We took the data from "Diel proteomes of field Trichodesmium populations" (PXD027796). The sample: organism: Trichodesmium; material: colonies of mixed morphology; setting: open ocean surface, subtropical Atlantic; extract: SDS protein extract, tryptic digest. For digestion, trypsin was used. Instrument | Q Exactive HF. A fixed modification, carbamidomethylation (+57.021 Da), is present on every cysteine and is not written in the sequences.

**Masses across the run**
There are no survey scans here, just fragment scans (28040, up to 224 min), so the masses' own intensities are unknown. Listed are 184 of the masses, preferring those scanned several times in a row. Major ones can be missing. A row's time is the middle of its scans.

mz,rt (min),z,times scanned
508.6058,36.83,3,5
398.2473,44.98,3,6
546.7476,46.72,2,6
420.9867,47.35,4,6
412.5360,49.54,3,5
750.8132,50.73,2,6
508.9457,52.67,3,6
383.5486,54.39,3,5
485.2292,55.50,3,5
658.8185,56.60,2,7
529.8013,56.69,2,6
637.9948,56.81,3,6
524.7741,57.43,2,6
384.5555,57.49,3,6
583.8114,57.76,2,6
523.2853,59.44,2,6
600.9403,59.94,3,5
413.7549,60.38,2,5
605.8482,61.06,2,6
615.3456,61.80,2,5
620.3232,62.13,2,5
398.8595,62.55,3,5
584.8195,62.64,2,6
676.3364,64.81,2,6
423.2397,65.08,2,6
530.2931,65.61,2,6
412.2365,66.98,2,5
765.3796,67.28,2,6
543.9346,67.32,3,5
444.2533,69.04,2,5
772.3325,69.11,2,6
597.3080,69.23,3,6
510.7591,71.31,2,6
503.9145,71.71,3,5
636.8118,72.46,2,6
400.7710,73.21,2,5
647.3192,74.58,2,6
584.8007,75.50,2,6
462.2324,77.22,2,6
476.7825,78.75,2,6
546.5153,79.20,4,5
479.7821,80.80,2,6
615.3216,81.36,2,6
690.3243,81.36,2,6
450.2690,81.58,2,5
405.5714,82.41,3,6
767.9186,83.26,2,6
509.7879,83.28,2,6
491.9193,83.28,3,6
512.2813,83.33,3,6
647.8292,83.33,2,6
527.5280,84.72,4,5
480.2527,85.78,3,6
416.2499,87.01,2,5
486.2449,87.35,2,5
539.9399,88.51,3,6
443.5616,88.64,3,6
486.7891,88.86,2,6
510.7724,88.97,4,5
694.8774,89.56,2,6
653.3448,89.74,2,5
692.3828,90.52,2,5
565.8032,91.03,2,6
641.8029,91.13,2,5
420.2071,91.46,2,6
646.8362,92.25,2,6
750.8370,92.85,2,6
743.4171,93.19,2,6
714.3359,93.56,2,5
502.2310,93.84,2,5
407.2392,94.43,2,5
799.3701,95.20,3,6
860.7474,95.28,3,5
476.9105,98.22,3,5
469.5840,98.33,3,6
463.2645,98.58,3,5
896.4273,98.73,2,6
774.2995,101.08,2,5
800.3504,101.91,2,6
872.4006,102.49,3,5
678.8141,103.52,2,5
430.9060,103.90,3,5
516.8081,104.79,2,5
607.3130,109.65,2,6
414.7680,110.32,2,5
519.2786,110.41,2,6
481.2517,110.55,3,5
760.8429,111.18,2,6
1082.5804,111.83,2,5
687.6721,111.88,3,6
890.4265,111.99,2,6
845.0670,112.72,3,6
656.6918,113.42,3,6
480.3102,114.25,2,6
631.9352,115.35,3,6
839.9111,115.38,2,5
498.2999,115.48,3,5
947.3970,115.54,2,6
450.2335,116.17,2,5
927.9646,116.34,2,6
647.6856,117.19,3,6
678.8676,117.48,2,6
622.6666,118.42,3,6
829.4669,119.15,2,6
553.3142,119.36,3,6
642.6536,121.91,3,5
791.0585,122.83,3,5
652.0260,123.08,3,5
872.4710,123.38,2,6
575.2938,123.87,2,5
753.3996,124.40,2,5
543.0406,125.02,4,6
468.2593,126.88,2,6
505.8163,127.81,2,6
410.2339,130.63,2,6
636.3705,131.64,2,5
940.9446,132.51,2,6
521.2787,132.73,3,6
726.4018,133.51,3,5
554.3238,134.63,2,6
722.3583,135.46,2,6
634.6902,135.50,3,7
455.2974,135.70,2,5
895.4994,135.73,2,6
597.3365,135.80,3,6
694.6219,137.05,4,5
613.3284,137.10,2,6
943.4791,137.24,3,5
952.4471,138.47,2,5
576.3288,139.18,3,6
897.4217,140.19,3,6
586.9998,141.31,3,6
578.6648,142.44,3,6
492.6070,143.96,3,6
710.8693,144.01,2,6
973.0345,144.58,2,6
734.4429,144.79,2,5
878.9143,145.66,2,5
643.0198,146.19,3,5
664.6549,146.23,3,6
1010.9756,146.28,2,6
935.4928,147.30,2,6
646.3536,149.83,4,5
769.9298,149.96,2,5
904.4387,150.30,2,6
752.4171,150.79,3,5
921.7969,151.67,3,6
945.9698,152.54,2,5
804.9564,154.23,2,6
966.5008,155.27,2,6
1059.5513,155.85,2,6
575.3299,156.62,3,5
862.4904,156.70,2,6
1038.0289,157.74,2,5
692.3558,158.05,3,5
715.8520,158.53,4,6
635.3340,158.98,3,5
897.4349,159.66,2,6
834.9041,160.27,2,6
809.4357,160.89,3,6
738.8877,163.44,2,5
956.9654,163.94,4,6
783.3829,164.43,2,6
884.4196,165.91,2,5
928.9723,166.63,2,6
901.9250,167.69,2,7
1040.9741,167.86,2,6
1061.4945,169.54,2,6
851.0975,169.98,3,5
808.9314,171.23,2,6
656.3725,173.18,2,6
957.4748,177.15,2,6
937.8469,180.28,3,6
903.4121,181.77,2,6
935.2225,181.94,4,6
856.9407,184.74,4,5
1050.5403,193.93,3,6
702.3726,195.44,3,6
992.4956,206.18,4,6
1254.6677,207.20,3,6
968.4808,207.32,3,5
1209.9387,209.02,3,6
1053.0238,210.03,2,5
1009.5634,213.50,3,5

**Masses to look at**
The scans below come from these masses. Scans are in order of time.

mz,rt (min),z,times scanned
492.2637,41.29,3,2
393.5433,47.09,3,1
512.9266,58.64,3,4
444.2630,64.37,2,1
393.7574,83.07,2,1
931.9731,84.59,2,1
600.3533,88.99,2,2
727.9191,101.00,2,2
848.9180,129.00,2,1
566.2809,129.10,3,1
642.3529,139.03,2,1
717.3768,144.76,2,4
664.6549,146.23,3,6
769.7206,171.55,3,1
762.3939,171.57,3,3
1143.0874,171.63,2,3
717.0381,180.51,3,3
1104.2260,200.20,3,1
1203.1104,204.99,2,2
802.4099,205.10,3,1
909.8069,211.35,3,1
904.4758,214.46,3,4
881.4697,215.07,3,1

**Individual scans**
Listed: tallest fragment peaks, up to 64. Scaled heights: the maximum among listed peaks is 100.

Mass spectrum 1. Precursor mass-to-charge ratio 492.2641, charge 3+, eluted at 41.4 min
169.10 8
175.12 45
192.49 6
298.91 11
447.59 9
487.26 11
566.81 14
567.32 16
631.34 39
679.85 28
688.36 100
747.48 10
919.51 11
Proposed peptide: VNEGRPYAGKIDR 85%
Ions assigned: 175.12 y1 | 566.81 y10(2+) | 567.32 y10(2+) M+1 | 631.34 y11(2+) | 679.85 y12-17(2+) | 688.36 y12(2+)

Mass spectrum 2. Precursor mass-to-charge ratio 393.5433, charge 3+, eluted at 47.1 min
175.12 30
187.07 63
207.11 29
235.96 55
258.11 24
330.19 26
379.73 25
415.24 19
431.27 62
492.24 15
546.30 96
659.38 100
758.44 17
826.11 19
Proposed peptide: YADAVIDKQR 90%; YQEVLDKQR 10%
The evidence is split between these peptides.
Ions assigned (top candidate): 175.12 y1 | 187.07 int(AD) | 207.11 a2 | 258.11 int(ADA) | 330.19 y5(2+) | 379.73 y6(2+) | 415.24 y7(2+) | 431.27 y3 | 546.30 y4 | 659.38 y5 | 758.44 y6

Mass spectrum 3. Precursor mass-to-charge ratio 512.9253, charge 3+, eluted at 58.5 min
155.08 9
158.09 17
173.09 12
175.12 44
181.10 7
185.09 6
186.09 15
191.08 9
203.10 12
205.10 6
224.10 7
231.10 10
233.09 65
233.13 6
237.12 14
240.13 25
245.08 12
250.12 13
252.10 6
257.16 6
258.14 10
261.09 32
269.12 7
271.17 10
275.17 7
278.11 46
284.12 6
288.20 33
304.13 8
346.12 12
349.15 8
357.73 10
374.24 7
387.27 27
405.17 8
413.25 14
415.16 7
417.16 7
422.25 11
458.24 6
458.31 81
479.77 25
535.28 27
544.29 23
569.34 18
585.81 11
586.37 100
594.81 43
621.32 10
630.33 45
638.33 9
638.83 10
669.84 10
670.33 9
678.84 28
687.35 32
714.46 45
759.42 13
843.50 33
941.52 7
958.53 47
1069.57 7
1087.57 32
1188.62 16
Proposed peptide: YPSGSGKDIGAEVQK selected as M+1 50%; M(+15.99)DSMVNKEQAVLR 25%
The evidence is split between these peptides.
Ions assigned (top candidate): 233.13 a2 | 257.16 y2-18 | 258.14 y2-17 | 275.17 y2 | 374.24 y3 | 405.17 b4 | 458.24 y14(3+) | 585.81 y12-18(2+) | 594.81 y12(2+) | 638.33 y13(2+) | 638.83 y13(2+) M+1 | 1188.62 y12

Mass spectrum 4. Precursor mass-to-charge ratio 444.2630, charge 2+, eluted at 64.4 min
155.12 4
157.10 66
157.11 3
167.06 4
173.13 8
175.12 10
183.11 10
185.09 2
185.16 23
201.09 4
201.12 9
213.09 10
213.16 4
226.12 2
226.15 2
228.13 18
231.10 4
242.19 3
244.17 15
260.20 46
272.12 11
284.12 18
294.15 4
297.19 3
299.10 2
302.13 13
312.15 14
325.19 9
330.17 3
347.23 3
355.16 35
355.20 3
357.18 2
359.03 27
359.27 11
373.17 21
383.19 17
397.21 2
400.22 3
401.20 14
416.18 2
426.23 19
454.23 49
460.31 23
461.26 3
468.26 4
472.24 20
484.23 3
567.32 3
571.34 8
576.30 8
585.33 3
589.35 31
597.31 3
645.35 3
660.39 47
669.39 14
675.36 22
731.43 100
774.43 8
Proposed peptide: unknown

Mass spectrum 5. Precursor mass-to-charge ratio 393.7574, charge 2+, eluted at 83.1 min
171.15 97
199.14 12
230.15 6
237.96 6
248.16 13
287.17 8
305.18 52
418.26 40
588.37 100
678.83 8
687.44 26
Proposed peptide: VVGILGTK 99%
Ions assigned: 171.15 a2 | 199.14 b2 | 230.15 y2-18 | 248.16 y2 | 287.17 y3-18 | 305.18 y3 | 418.26 y4 | 588.37 y6 | 687.44 y7

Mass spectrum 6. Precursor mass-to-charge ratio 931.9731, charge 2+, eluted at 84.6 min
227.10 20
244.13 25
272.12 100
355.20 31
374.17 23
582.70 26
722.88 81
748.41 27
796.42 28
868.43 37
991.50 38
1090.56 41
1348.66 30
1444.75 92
Proposed peptide: DGVFPEKVNEGRPYAGK 90%
Ions assigned: 227.10 int(PE) | 244.13 a3 | 272.12 b3 | 355.20 int(PEK) | 374.17 int(FPE) | 722.88 y13(2+) | 748.41 y7 | 796.42 y14(2+) | 991.50 y9 | 1090.56 y10 | 1444.75 y13

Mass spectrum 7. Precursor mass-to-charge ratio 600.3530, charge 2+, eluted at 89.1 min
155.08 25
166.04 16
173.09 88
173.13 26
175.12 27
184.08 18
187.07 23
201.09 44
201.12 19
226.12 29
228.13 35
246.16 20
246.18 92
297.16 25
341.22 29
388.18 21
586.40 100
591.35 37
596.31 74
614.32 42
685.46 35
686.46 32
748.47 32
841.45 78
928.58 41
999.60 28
Proposed peptide: no peptide assigned

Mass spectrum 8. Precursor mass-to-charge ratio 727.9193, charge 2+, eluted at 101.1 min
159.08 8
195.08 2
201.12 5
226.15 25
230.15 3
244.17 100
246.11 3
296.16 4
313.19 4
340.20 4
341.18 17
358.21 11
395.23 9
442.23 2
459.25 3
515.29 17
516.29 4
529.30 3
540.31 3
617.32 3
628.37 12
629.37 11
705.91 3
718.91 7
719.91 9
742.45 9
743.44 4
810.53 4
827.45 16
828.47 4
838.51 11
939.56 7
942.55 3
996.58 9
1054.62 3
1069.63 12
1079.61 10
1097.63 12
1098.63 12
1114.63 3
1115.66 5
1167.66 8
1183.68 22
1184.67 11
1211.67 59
Proposed peptide: SASVR(+14.02)IPLTGTNPK 90%
Ions assigned: 159.08 b2 | 226.15 y2-18 | 244.17 y2 | 246.11 b3 | 340.20 y3-18 | 341.18 y3-17 | 358.21 y3 | 442.23 y4-17 | 459.25 y4 | 515.29 b5 | 540.31 b11-18(2+) | 617.32 y6 | 628.37 b6 | 718.91 precursor-18(2+) | 827.45 y8 | 838.51 b8 | 939.56 b9 | 996.58 b10 | 1069.63 a11 | 1079.61 b11-18 | 1097.63 b11 | 1098.63 b11 M+1 | 1211.67 b12

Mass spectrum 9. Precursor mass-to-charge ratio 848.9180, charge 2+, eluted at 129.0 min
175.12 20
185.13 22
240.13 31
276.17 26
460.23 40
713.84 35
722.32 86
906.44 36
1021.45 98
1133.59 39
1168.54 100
Proposed peptide: LASEKFDAIFDNNGR 99%
Ions assigned: 175.12 y1 | 185.13 b2 | 276.17 int(KF) | 460.23 y4 | 722.32 y6 | 906.44 y8 | 1021.45 y9 | 1168.54 y10

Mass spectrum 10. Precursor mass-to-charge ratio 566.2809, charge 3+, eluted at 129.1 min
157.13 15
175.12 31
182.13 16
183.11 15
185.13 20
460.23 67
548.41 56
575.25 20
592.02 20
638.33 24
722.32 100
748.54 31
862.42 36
The same neutral mass as scan 9, in a different charge state and at about the same time. Shared peaks include that scan's b2, y1, y4 and y6.
Proposed peptide: LASEKFDAIFDNNGR 90%
Ions assigned: 157.13 a2 | 175.12 y1 | 185.13 b2 | 460.23 y4 | 575.25 y5 | 722.32 y6 | 862.42 b8

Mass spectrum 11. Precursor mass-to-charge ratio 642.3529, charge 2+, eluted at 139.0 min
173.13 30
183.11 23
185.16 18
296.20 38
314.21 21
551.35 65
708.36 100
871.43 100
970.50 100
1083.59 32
Proposed peptide: VTLVYYGIAER 90%
Ions assigned: 173.13 a2 | 183.11 b2-18 | 296.20 b3-18 | 314.21 b3 | 708.36 y6 | 871.43 y7 | 970.50 y8 | 1083.59 y9

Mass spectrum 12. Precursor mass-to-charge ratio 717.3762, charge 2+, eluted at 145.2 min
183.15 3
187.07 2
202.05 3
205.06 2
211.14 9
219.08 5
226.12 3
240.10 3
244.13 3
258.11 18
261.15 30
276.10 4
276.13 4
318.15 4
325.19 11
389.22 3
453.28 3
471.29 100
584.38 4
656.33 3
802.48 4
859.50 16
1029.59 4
Proposed peptide: ADAM(+15.99)GIGFAIPINK 99%
Ions assigned: 183.15 int(IP-28) | 187.07 b2 | 205.06 int(M(+15.99)G) | 211.14 int(IP) | 219.08 int(AM(+15.99)) | 240.10 b3-18 | 244.13 y2-17 | 258.11 b3 | 261.15 y2 | 276.10 int(AM(+15.99)G) | 276.13 int(GFA) | 318.15 int(M(+15.99)GI) | 325.19 int(PIN) | 453.28 y4-18 | 471.29 y4 | 584.38 y5 | 802.48 y7 | 859.50 y8 | 1029.59 y10

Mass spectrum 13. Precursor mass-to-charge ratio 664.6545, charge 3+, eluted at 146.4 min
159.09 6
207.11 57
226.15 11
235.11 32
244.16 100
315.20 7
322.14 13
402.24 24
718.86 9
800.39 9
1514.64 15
Proposed peptide: YASAYYGPFRDALDSAPK 90%
Ions assigned: 207.11 a2 | 226.15 y2-18 | 235.11 b2 | 244.16 y2 | 315.20 y3 | 322.14 b3 | 402.24 y4 | 718.86 y13(2+) | 800.39 y14(2+)

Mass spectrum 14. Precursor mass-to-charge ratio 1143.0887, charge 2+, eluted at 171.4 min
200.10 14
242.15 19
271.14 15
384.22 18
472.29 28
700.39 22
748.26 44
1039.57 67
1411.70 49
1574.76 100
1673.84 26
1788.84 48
Proposed peptide: IAGAALDVYENEPLEVESPLR 90%
Ions assigned: 200.10 int(AGA) | 242.15 b3 | 271.14 int(AGAA) | 384.22 b5 | 472.29 y4 | 700.39 y6 | 1039.57 y9 | 1411.70 y12 | 1574.76 y13 | 1673.84 y14 | 1788.84 y15

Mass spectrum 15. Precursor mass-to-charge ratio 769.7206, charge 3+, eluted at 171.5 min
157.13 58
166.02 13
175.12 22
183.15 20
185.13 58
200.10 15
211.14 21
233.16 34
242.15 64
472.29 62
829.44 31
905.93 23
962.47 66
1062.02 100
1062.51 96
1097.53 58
Proposed peptide: IAGAALDVYENEPLEVESPLR plus a sodium ion in place of a proton (+21.982 Da), site not determined 40%
Ions assigned: 157.13 a2 | 175.12 y1 | 183.15 int(PL-28) | 185.13 b2 | 200.10 int(AGA) | 211.14 int(PL) | 242.15 b3 | 472.29 y4 | 829.44 y7 | 905.93 y15(2+) | 962.47 y16(2+) | 1062.02 y19(2+) | 1097.53 y20(2+)

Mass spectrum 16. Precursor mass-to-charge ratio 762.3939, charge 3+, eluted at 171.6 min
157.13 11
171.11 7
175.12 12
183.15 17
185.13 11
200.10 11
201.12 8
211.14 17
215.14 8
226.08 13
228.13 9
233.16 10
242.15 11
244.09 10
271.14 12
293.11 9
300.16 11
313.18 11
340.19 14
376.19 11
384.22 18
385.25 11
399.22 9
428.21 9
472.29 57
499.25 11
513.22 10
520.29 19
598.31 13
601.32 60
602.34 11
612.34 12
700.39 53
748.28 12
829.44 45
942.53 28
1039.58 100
Same neutral mass as scan 14, in a different charge state and at about the same time. The peaks in common include that scan's b3, b5, y4, y6 and y9.
Proposed peptide: IAGAALDVYENEPLEVESPLR 99%
Ions assigned: 157.13 a2 | 175.12 y1 | 183.15 int(PL-28) | 185.13 b2 | 200.10 int(AGA) | 211.14 int(PL) | 226.08 int(EN-18) | 228.13 y4-17(2+) | 242.15 b3 | 244.09 int(EN) | 271.14 int(AGAA) | 293.11 int(YE) | 300.16 int(ALD) | 313.18 b4 | 340.19 int(EPL) | 384.22 b5 | 385.25 y3 | 399.22 int(ALDV) | 472.29 y4 | 520.29 y9(2+) | 601.32 y5 | 612.34 b7 | 700.39 y6 | 829.44 y7 | 942.53 y8 | 1039.58 y9

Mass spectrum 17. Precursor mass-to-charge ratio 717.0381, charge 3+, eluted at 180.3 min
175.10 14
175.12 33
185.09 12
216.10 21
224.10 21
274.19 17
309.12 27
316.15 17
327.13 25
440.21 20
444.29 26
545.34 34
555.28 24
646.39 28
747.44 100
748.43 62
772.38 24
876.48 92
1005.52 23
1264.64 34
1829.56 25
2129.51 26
Proposed peptide: QSQLSDLIGTTEETTTGIVR 99%
Ions assigned: 175.12 y1 | 216.10 b2 | 274.19 y2 | 316.15 int(LSD) | 327.13 b3-17 | 440.21 b4-17 | 444.29 y4 | 545.34 y5 | 646.39 y6 | 747.44 y7 | 772.38 b7 | 876.48 y8 | 1005.52 y9 | 1264.64 y12

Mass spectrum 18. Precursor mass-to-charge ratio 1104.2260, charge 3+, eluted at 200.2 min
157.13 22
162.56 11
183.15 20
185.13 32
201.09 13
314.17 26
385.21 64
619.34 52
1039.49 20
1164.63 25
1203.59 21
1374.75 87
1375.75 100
Proposed peptide: AIEAIMDGFRVM(+15.99)PM(+15.99)AEAAPLGDLFITVTGNK 20%; AIEAIM(+15.99)DGFRVMPM(+15.99)AEAAPLGDLFITVTGNK 20%; AIEAIM(+15.99)DGFRVM(+15.99)PMAEAAPLGDLFITVTGNK 20%
Too few site-determining ions to place the modification firmly.
Ions assigned (top candidate): 157.13 a2 | 185.13 b2 | 201.09 int(EA) | 314.17 b3 | 385.21 b4 | 619.34 y6 | 1164.63 y11 | 1374.75 y13 | 1375.75 y13 M+1

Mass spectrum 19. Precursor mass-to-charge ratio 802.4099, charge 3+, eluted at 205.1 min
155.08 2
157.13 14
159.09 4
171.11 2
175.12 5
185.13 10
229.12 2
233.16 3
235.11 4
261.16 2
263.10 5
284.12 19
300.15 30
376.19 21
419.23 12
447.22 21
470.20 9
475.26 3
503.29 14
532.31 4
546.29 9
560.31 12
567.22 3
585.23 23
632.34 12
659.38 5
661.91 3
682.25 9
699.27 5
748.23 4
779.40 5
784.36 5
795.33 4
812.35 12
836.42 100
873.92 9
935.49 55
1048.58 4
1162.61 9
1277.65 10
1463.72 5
Proposed peptide: ALDFIVPGEWDNLVGFENTIR 99%
Ions assigned: 155.08 int(PG) | 157.13 a2 | 159.09 imm W | 175.12 y1 | 185.13 b2 | 229.12 int(LD) | 233.16 int(FI-28) | 235.11 int(DF-28) | 261.16 int(FI) | 263.10 int(DF) | 284.12 int(PGE) | 300.15 b3 | 376.19 int(LDF) | 419.23 a4 | 447.22 b4 | 475.26 int(DFIV) | 503.29 y4 | 532.31 a5 | 560.31 b5 | 585.23 int(PGEWD) | 632.34 y5 | 659.38 b6 | 699.27 int(PGEWDN) | 779.40 y6 | 836.42 y7 | 873.92 y15(2+) | 935.49 y8 | 1048.58 y9 | 1162.61 y10 | 1277.65 y11 | 1463.72 y12

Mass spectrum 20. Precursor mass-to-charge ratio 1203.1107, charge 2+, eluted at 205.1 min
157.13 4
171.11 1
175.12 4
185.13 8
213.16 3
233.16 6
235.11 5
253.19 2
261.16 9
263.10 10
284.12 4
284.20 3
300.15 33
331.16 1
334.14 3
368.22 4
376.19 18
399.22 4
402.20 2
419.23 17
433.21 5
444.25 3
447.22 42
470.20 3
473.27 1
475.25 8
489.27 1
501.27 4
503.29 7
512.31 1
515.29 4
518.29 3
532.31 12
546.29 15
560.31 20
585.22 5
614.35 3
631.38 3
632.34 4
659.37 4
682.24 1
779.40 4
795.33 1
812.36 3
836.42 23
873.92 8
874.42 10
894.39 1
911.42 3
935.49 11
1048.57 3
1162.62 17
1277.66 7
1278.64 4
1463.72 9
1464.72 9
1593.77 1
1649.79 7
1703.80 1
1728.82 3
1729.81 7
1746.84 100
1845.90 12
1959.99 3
Same neutral mass as scan 19, in a different charge state and at about the same time. The peaks in common include that scan's y5, y6, y7, y8, y9, y10, y12 and y15(2+).
Proposed peptide: ALDFIVPGEWDNLVGFENTIR 99%
Ions assigned: 157.13 a2 | 175.12 y1 | 185.13 b2 | 213.16 int(IV) | 233.16 int(FI-28) | 235.11 int(DF-28) | 261.16 int(FI) | 263.10 int(DF) | 284.12 int(PGE) | 300.15 b3 | 334.14 int(GFE) | 376.19 int(LDF) | 419.23 a4 | 433.21 int(VGFE) | 447.22 b4 | 470.20 int(PGEW) | 475.25 int(DFIV) | 489.27 int(LDFI) | 503.29 y4 | 532.31 a5 | 560.31 b5 | 585.22 int(PGEWD) | 631.38 a6 | 632.34 y5 | 659.37 b6 | 779.40 y6 | 836.42 y7 | 873.92 y15(2+) | 874.42 y15(2+) M+1 | 935.49 y8 | 1048.57 y9 | 1162.62 y10 | 1463.72 y12 | 1464.72 y12 M+1 | 1649.79 y14 | 1728.82 y15-18 | 1729.81 y15-17 | 1746.84 y15 | 1845.90 y16

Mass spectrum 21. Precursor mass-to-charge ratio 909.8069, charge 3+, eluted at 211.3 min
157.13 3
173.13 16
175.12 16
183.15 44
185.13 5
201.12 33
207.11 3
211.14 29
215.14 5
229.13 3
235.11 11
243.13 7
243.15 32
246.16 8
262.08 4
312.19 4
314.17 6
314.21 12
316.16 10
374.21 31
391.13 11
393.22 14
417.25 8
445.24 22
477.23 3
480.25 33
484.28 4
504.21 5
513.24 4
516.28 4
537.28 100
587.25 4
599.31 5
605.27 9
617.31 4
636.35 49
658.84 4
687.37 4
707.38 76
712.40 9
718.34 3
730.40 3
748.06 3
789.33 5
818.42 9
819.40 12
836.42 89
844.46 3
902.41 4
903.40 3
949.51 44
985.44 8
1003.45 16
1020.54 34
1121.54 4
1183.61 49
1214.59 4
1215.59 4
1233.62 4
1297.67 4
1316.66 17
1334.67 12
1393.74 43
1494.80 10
Proposed peptide: SLIW(+15.99)TLNM(+15.99)ELTPIYAIEAVGSFAR 90%
Ions assigned: 157.13 int(AI-28) | 173.13 a2 | 175.12 y1 | 183.15 int(PI-28) | 185.13 int(AI) | 201.12 b2 | 207.11 int(YA-28) | 211.14 int(PI) | 215.14 int(TL) | 229.13 y2-17 | 235.11 int(YA) | 243.13 int(EL) | 246.16 y2 | 262.08 int(NM(+15.99)) | 312.19 int(LTP) | 314.17 int(AIE) | 314.21 b3 | 316.16 int(IW(+15.99)) | 374.21 int(PIY) | 391.13 int(NM(+15.99)E) | 393.22 y3 | 445.24 int(PIYA) | 480.25 y4 | 504.21 int(LNM(+15.99)E) | 516.28 b4 | 537.28 y5 | 599.31 b5-18 | 636.35 y6 | 687.37 int(PIYAIE) | 707.38 y7 | 712.40 b6-18 | 730.40 b6 | 818.42 y8-18 | 819.40 y8-17 | 836.42 y8 | 844.46 b7 | 949.51 y9 | 1020.54 y10 | 1183.61 y11 | 1215.59 b10-18 | 1233.62 b10 | 1316.66 b11-18 | 1334.67 b11 | 1393.74 y13 | 1494.80 y14

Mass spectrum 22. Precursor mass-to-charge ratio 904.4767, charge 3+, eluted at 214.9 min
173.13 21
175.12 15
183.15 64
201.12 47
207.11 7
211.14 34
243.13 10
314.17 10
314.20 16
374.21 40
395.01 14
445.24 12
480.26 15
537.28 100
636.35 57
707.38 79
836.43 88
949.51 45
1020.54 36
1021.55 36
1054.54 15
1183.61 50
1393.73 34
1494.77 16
Compared with scan 21, this peptide measures about 15.99 Da lighter. The peaks in common include scan 21's y5, y6, y7, y8, y9, y10, y11 and y13.
Proposed peptide: SLIWTLNM(+15.99)ELTPIYAIEAVGSFAR 98%
Ions assigned: 173.13 a2 | 175.12 y1 | 183.15 int(PI-28) | 201.12 b2 | 211.14 int(PI) | 243.13 int(EL) | 314.17 int(AIE) | 314.20 b3 | 374.21 int(PIY) | 445.24 int(PIYA) | 480.26 y4 | 537.28 y5 | 636.35 y6 | 707.38 y7 | 836.43 y8 | 949.51 y9 | 1020.54 y10 | 1021.55 y10 M+1 | 1183.61 y11 | 1393.73 y13

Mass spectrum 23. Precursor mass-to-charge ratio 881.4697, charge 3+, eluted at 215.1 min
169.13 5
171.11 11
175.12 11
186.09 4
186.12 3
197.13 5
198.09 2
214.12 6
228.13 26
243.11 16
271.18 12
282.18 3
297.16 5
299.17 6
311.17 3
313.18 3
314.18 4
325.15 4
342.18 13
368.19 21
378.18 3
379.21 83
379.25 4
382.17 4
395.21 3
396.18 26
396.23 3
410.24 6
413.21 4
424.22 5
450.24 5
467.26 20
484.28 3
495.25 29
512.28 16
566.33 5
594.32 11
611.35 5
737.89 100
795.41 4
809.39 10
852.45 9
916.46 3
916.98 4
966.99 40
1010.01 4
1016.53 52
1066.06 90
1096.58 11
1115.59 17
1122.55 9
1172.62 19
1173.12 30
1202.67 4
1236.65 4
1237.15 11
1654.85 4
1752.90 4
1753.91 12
Proposed peptide: GLGANVIVTEVDPVRAIEAIMDGFR 55%; GLGANVVITEVDPVRAIEAIMDGFR 35%
Two adjacent residues could be the other way round.
Ions assigned (top candidate): 169.13 int(PV-28) | 171.11 b2 | 175.12 y1 | 186.09 int(AN) | 186.12 int(NV-28) | 197.13 int(PV) | 214.12 int(NV) | 228.13 b3 | 243.11 int(GAN) | 271.18 a4 | 299.17 b4 | 342.18 int(GANV) | 379.21 y3 | 396.18 b5-17 | 413.21 b5 | 484.28 a6 | 495.25 b6-17 | 512.28 b6 | 737.89 y13(2+) | 795.41 y14(2+) | 809.39 y7 | 1066.06 y19(2+) | 1115.59 y20(2+) | 1122.55 y10 | 1172.62 y21(2+) | 1173.12 y21(2+) M+1 | 1236.65 y23(2+) | 1237.15 y23(2+) M+1

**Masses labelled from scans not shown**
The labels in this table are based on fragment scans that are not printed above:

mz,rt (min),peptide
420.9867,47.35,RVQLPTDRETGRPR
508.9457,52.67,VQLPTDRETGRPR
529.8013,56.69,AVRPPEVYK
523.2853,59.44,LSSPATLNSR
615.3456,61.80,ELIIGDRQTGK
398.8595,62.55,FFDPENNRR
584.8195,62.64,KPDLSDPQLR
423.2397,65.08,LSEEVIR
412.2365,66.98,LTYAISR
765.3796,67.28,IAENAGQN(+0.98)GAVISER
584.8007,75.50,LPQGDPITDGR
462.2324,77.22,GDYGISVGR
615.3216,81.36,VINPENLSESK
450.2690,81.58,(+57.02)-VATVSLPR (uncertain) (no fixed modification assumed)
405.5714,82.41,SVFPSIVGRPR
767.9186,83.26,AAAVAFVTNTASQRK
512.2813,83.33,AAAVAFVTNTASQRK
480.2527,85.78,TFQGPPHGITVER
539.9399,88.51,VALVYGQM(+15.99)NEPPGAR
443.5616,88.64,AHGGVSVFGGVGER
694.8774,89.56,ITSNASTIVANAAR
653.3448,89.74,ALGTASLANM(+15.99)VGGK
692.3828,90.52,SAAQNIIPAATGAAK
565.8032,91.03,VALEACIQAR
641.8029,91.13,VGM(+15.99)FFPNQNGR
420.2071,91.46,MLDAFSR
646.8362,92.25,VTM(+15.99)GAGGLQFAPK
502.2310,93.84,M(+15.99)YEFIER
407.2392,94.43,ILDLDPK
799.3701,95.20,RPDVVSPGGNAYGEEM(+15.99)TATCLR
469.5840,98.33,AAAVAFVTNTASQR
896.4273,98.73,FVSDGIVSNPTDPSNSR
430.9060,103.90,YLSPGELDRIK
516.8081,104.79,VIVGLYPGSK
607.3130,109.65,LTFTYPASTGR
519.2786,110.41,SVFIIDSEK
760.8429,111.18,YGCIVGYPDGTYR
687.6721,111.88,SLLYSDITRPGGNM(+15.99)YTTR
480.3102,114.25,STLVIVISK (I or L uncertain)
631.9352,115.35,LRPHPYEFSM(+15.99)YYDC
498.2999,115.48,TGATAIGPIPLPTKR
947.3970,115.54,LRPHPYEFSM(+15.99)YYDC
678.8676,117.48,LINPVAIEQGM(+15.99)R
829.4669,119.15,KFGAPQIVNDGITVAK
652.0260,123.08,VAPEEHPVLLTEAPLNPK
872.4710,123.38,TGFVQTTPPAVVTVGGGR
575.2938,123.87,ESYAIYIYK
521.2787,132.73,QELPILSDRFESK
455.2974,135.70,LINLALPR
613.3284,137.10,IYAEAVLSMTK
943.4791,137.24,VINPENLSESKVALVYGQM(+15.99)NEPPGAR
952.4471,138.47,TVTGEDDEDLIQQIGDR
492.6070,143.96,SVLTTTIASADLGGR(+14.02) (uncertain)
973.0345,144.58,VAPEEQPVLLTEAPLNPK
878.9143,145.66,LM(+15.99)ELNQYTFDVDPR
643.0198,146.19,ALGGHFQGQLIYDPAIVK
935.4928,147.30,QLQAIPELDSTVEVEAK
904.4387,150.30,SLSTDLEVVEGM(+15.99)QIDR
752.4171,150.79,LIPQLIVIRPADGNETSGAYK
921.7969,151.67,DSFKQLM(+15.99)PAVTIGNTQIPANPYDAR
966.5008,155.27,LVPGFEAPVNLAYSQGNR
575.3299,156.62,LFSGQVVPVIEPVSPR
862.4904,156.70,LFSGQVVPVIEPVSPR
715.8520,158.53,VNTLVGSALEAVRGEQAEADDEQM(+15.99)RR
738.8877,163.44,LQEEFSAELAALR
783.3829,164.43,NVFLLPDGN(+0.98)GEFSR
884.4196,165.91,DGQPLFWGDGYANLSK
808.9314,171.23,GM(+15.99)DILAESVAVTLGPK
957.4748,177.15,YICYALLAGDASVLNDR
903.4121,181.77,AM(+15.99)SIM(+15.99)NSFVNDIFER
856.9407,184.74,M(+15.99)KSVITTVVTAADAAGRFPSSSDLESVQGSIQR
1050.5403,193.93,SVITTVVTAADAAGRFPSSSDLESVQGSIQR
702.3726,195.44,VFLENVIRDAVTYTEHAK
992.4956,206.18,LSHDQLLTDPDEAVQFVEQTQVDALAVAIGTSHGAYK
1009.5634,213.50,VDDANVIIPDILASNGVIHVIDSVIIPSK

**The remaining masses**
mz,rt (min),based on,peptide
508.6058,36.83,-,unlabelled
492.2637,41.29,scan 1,VNEGRPYAGKIDR
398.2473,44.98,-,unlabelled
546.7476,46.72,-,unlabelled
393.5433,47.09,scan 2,YADAVIDKQR
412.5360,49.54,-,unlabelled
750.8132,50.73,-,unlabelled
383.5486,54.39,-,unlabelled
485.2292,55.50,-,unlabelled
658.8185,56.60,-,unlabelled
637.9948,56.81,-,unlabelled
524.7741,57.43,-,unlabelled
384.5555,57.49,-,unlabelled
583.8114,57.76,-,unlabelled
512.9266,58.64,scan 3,YPSGSGKDIGAEVQK selected as M+1 (uncertain)
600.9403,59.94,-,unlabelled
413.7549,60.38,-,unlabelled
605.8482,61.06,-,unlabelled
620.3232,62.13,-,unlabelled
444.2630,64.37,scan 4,unlabelled
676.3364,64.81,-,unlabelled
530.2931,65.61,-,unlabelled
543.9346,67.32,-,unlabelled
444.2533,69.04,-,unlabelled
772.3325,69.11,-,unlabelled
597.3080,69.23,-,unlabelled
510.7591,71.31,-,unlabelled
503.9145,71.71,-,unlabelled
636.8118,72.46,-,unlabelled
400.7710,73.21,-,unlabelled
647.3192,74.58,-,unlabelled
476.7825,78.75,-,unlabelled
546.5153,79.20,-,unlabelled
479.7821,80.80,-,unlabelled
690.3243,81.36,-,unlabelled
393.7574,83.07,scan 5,VVGILGTK
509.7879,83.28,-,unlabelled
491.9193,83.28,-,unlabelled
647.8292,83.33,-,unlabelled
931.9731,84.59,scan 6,DGVFPEKVNEGRPYAGK
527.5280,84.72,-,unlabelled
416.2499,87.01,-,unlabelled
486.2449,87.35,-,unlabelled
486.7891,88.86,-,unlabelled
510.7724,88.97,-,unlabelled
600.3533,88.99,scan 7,unlabelled
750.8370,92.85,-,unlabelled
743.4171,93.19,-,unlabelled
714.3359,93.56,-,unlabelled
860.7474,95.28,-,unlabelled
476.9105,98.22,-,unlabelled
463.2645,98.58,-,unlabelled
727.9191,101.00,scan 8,SASVR(+14.02)IPLTGTNPK
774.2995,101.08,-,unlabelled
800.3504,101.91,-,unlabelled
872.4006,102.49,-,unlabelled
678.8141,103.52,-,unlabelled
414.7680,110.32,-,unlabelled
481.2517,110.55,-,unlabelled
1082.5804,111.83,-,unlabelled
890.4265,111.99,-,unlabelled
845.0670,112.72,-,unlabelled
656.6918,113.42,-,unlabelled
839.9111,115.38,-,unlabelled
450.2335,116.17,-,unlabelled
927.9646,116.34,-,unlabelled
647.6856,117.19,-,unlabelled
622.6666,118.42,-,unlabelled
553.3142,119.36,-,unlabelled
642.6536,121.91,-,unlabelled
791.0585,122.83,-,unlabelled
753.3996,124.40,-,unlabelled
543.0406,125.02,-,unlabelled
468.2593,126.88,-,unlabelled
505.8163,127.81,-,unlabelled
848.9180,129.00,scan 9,LASEKFDAIFDNNGR
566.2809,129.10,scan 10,LASEKFDAIFDNNGR
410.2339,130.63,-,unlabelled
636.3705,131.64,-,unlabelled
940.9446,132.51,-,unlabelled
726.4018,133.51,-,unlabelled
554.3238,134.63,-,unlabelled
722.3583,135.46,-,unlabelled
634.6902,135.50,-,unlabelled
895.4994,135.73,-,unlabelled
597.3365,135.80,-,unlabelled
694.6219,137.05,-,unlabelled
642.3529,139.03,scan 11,VTLVYYGIAER
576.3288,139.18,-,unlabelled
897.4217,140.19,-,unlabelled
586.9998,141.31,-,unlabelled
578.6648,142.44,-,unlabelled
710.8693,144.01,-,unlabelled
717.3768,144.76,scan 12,ADAM(+15.99)GIGFAIPINK
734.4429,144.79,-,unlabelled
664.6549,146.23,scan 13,YASAYYGPFRDALDSAPK
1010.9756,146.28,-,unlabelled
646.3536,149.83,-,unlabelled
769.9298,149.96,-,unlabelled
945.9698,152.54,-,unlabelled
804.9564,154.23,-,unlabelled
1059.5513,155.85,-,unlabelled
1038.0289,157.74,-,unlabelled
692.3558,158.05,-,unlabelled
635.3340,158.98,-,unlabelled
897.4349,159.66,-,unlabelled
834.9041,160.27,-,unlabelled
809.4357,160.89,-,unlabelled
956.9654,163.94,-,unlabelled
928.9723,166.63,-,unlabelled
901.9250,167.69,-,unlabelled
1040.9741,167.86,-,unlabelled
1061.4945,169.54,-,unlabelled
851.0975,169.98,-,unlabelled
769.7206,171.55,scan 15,"IAGAALDVYENEPLEVESPLR and a sodium ion in place of a proton (+21.982 Da), position not fixed by the fragments (only a guess)"
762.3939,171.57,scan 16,IAGAALDVYENEPLEVESPLR
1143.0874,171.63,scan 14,IAGAALDVYENEPLEVESPLR
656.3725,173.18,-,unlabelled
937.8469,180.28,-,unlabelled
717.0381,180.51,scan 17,QSQLSDLIGTTEETTTGIVR
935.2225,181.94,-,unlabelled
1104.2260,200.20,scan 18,AIEAIMDGFRVM(+15.99)PM(+15.99)AEAAPLGDLFITVTGNK (only a guess)
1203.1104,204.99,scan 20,ALDFIVPGEWDNLVGFENTIR
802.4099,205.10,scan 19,ALDFIVPGEWDNLVGFENTIR
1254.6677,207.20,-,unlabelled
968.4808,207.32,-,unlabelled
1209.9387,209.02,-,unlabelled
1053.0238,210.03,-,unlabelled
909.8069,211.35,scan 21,SLIW(+15.99)TLNM(+15.99)ELTPIYAIEAVGSFAR
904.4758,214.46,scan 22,SLIWTLNM(+15.99)ELTPIYAIEAVGSFAR
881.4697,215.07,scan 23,GLGANVIVTEVDPVRAIEAIMDGFR (uncertain)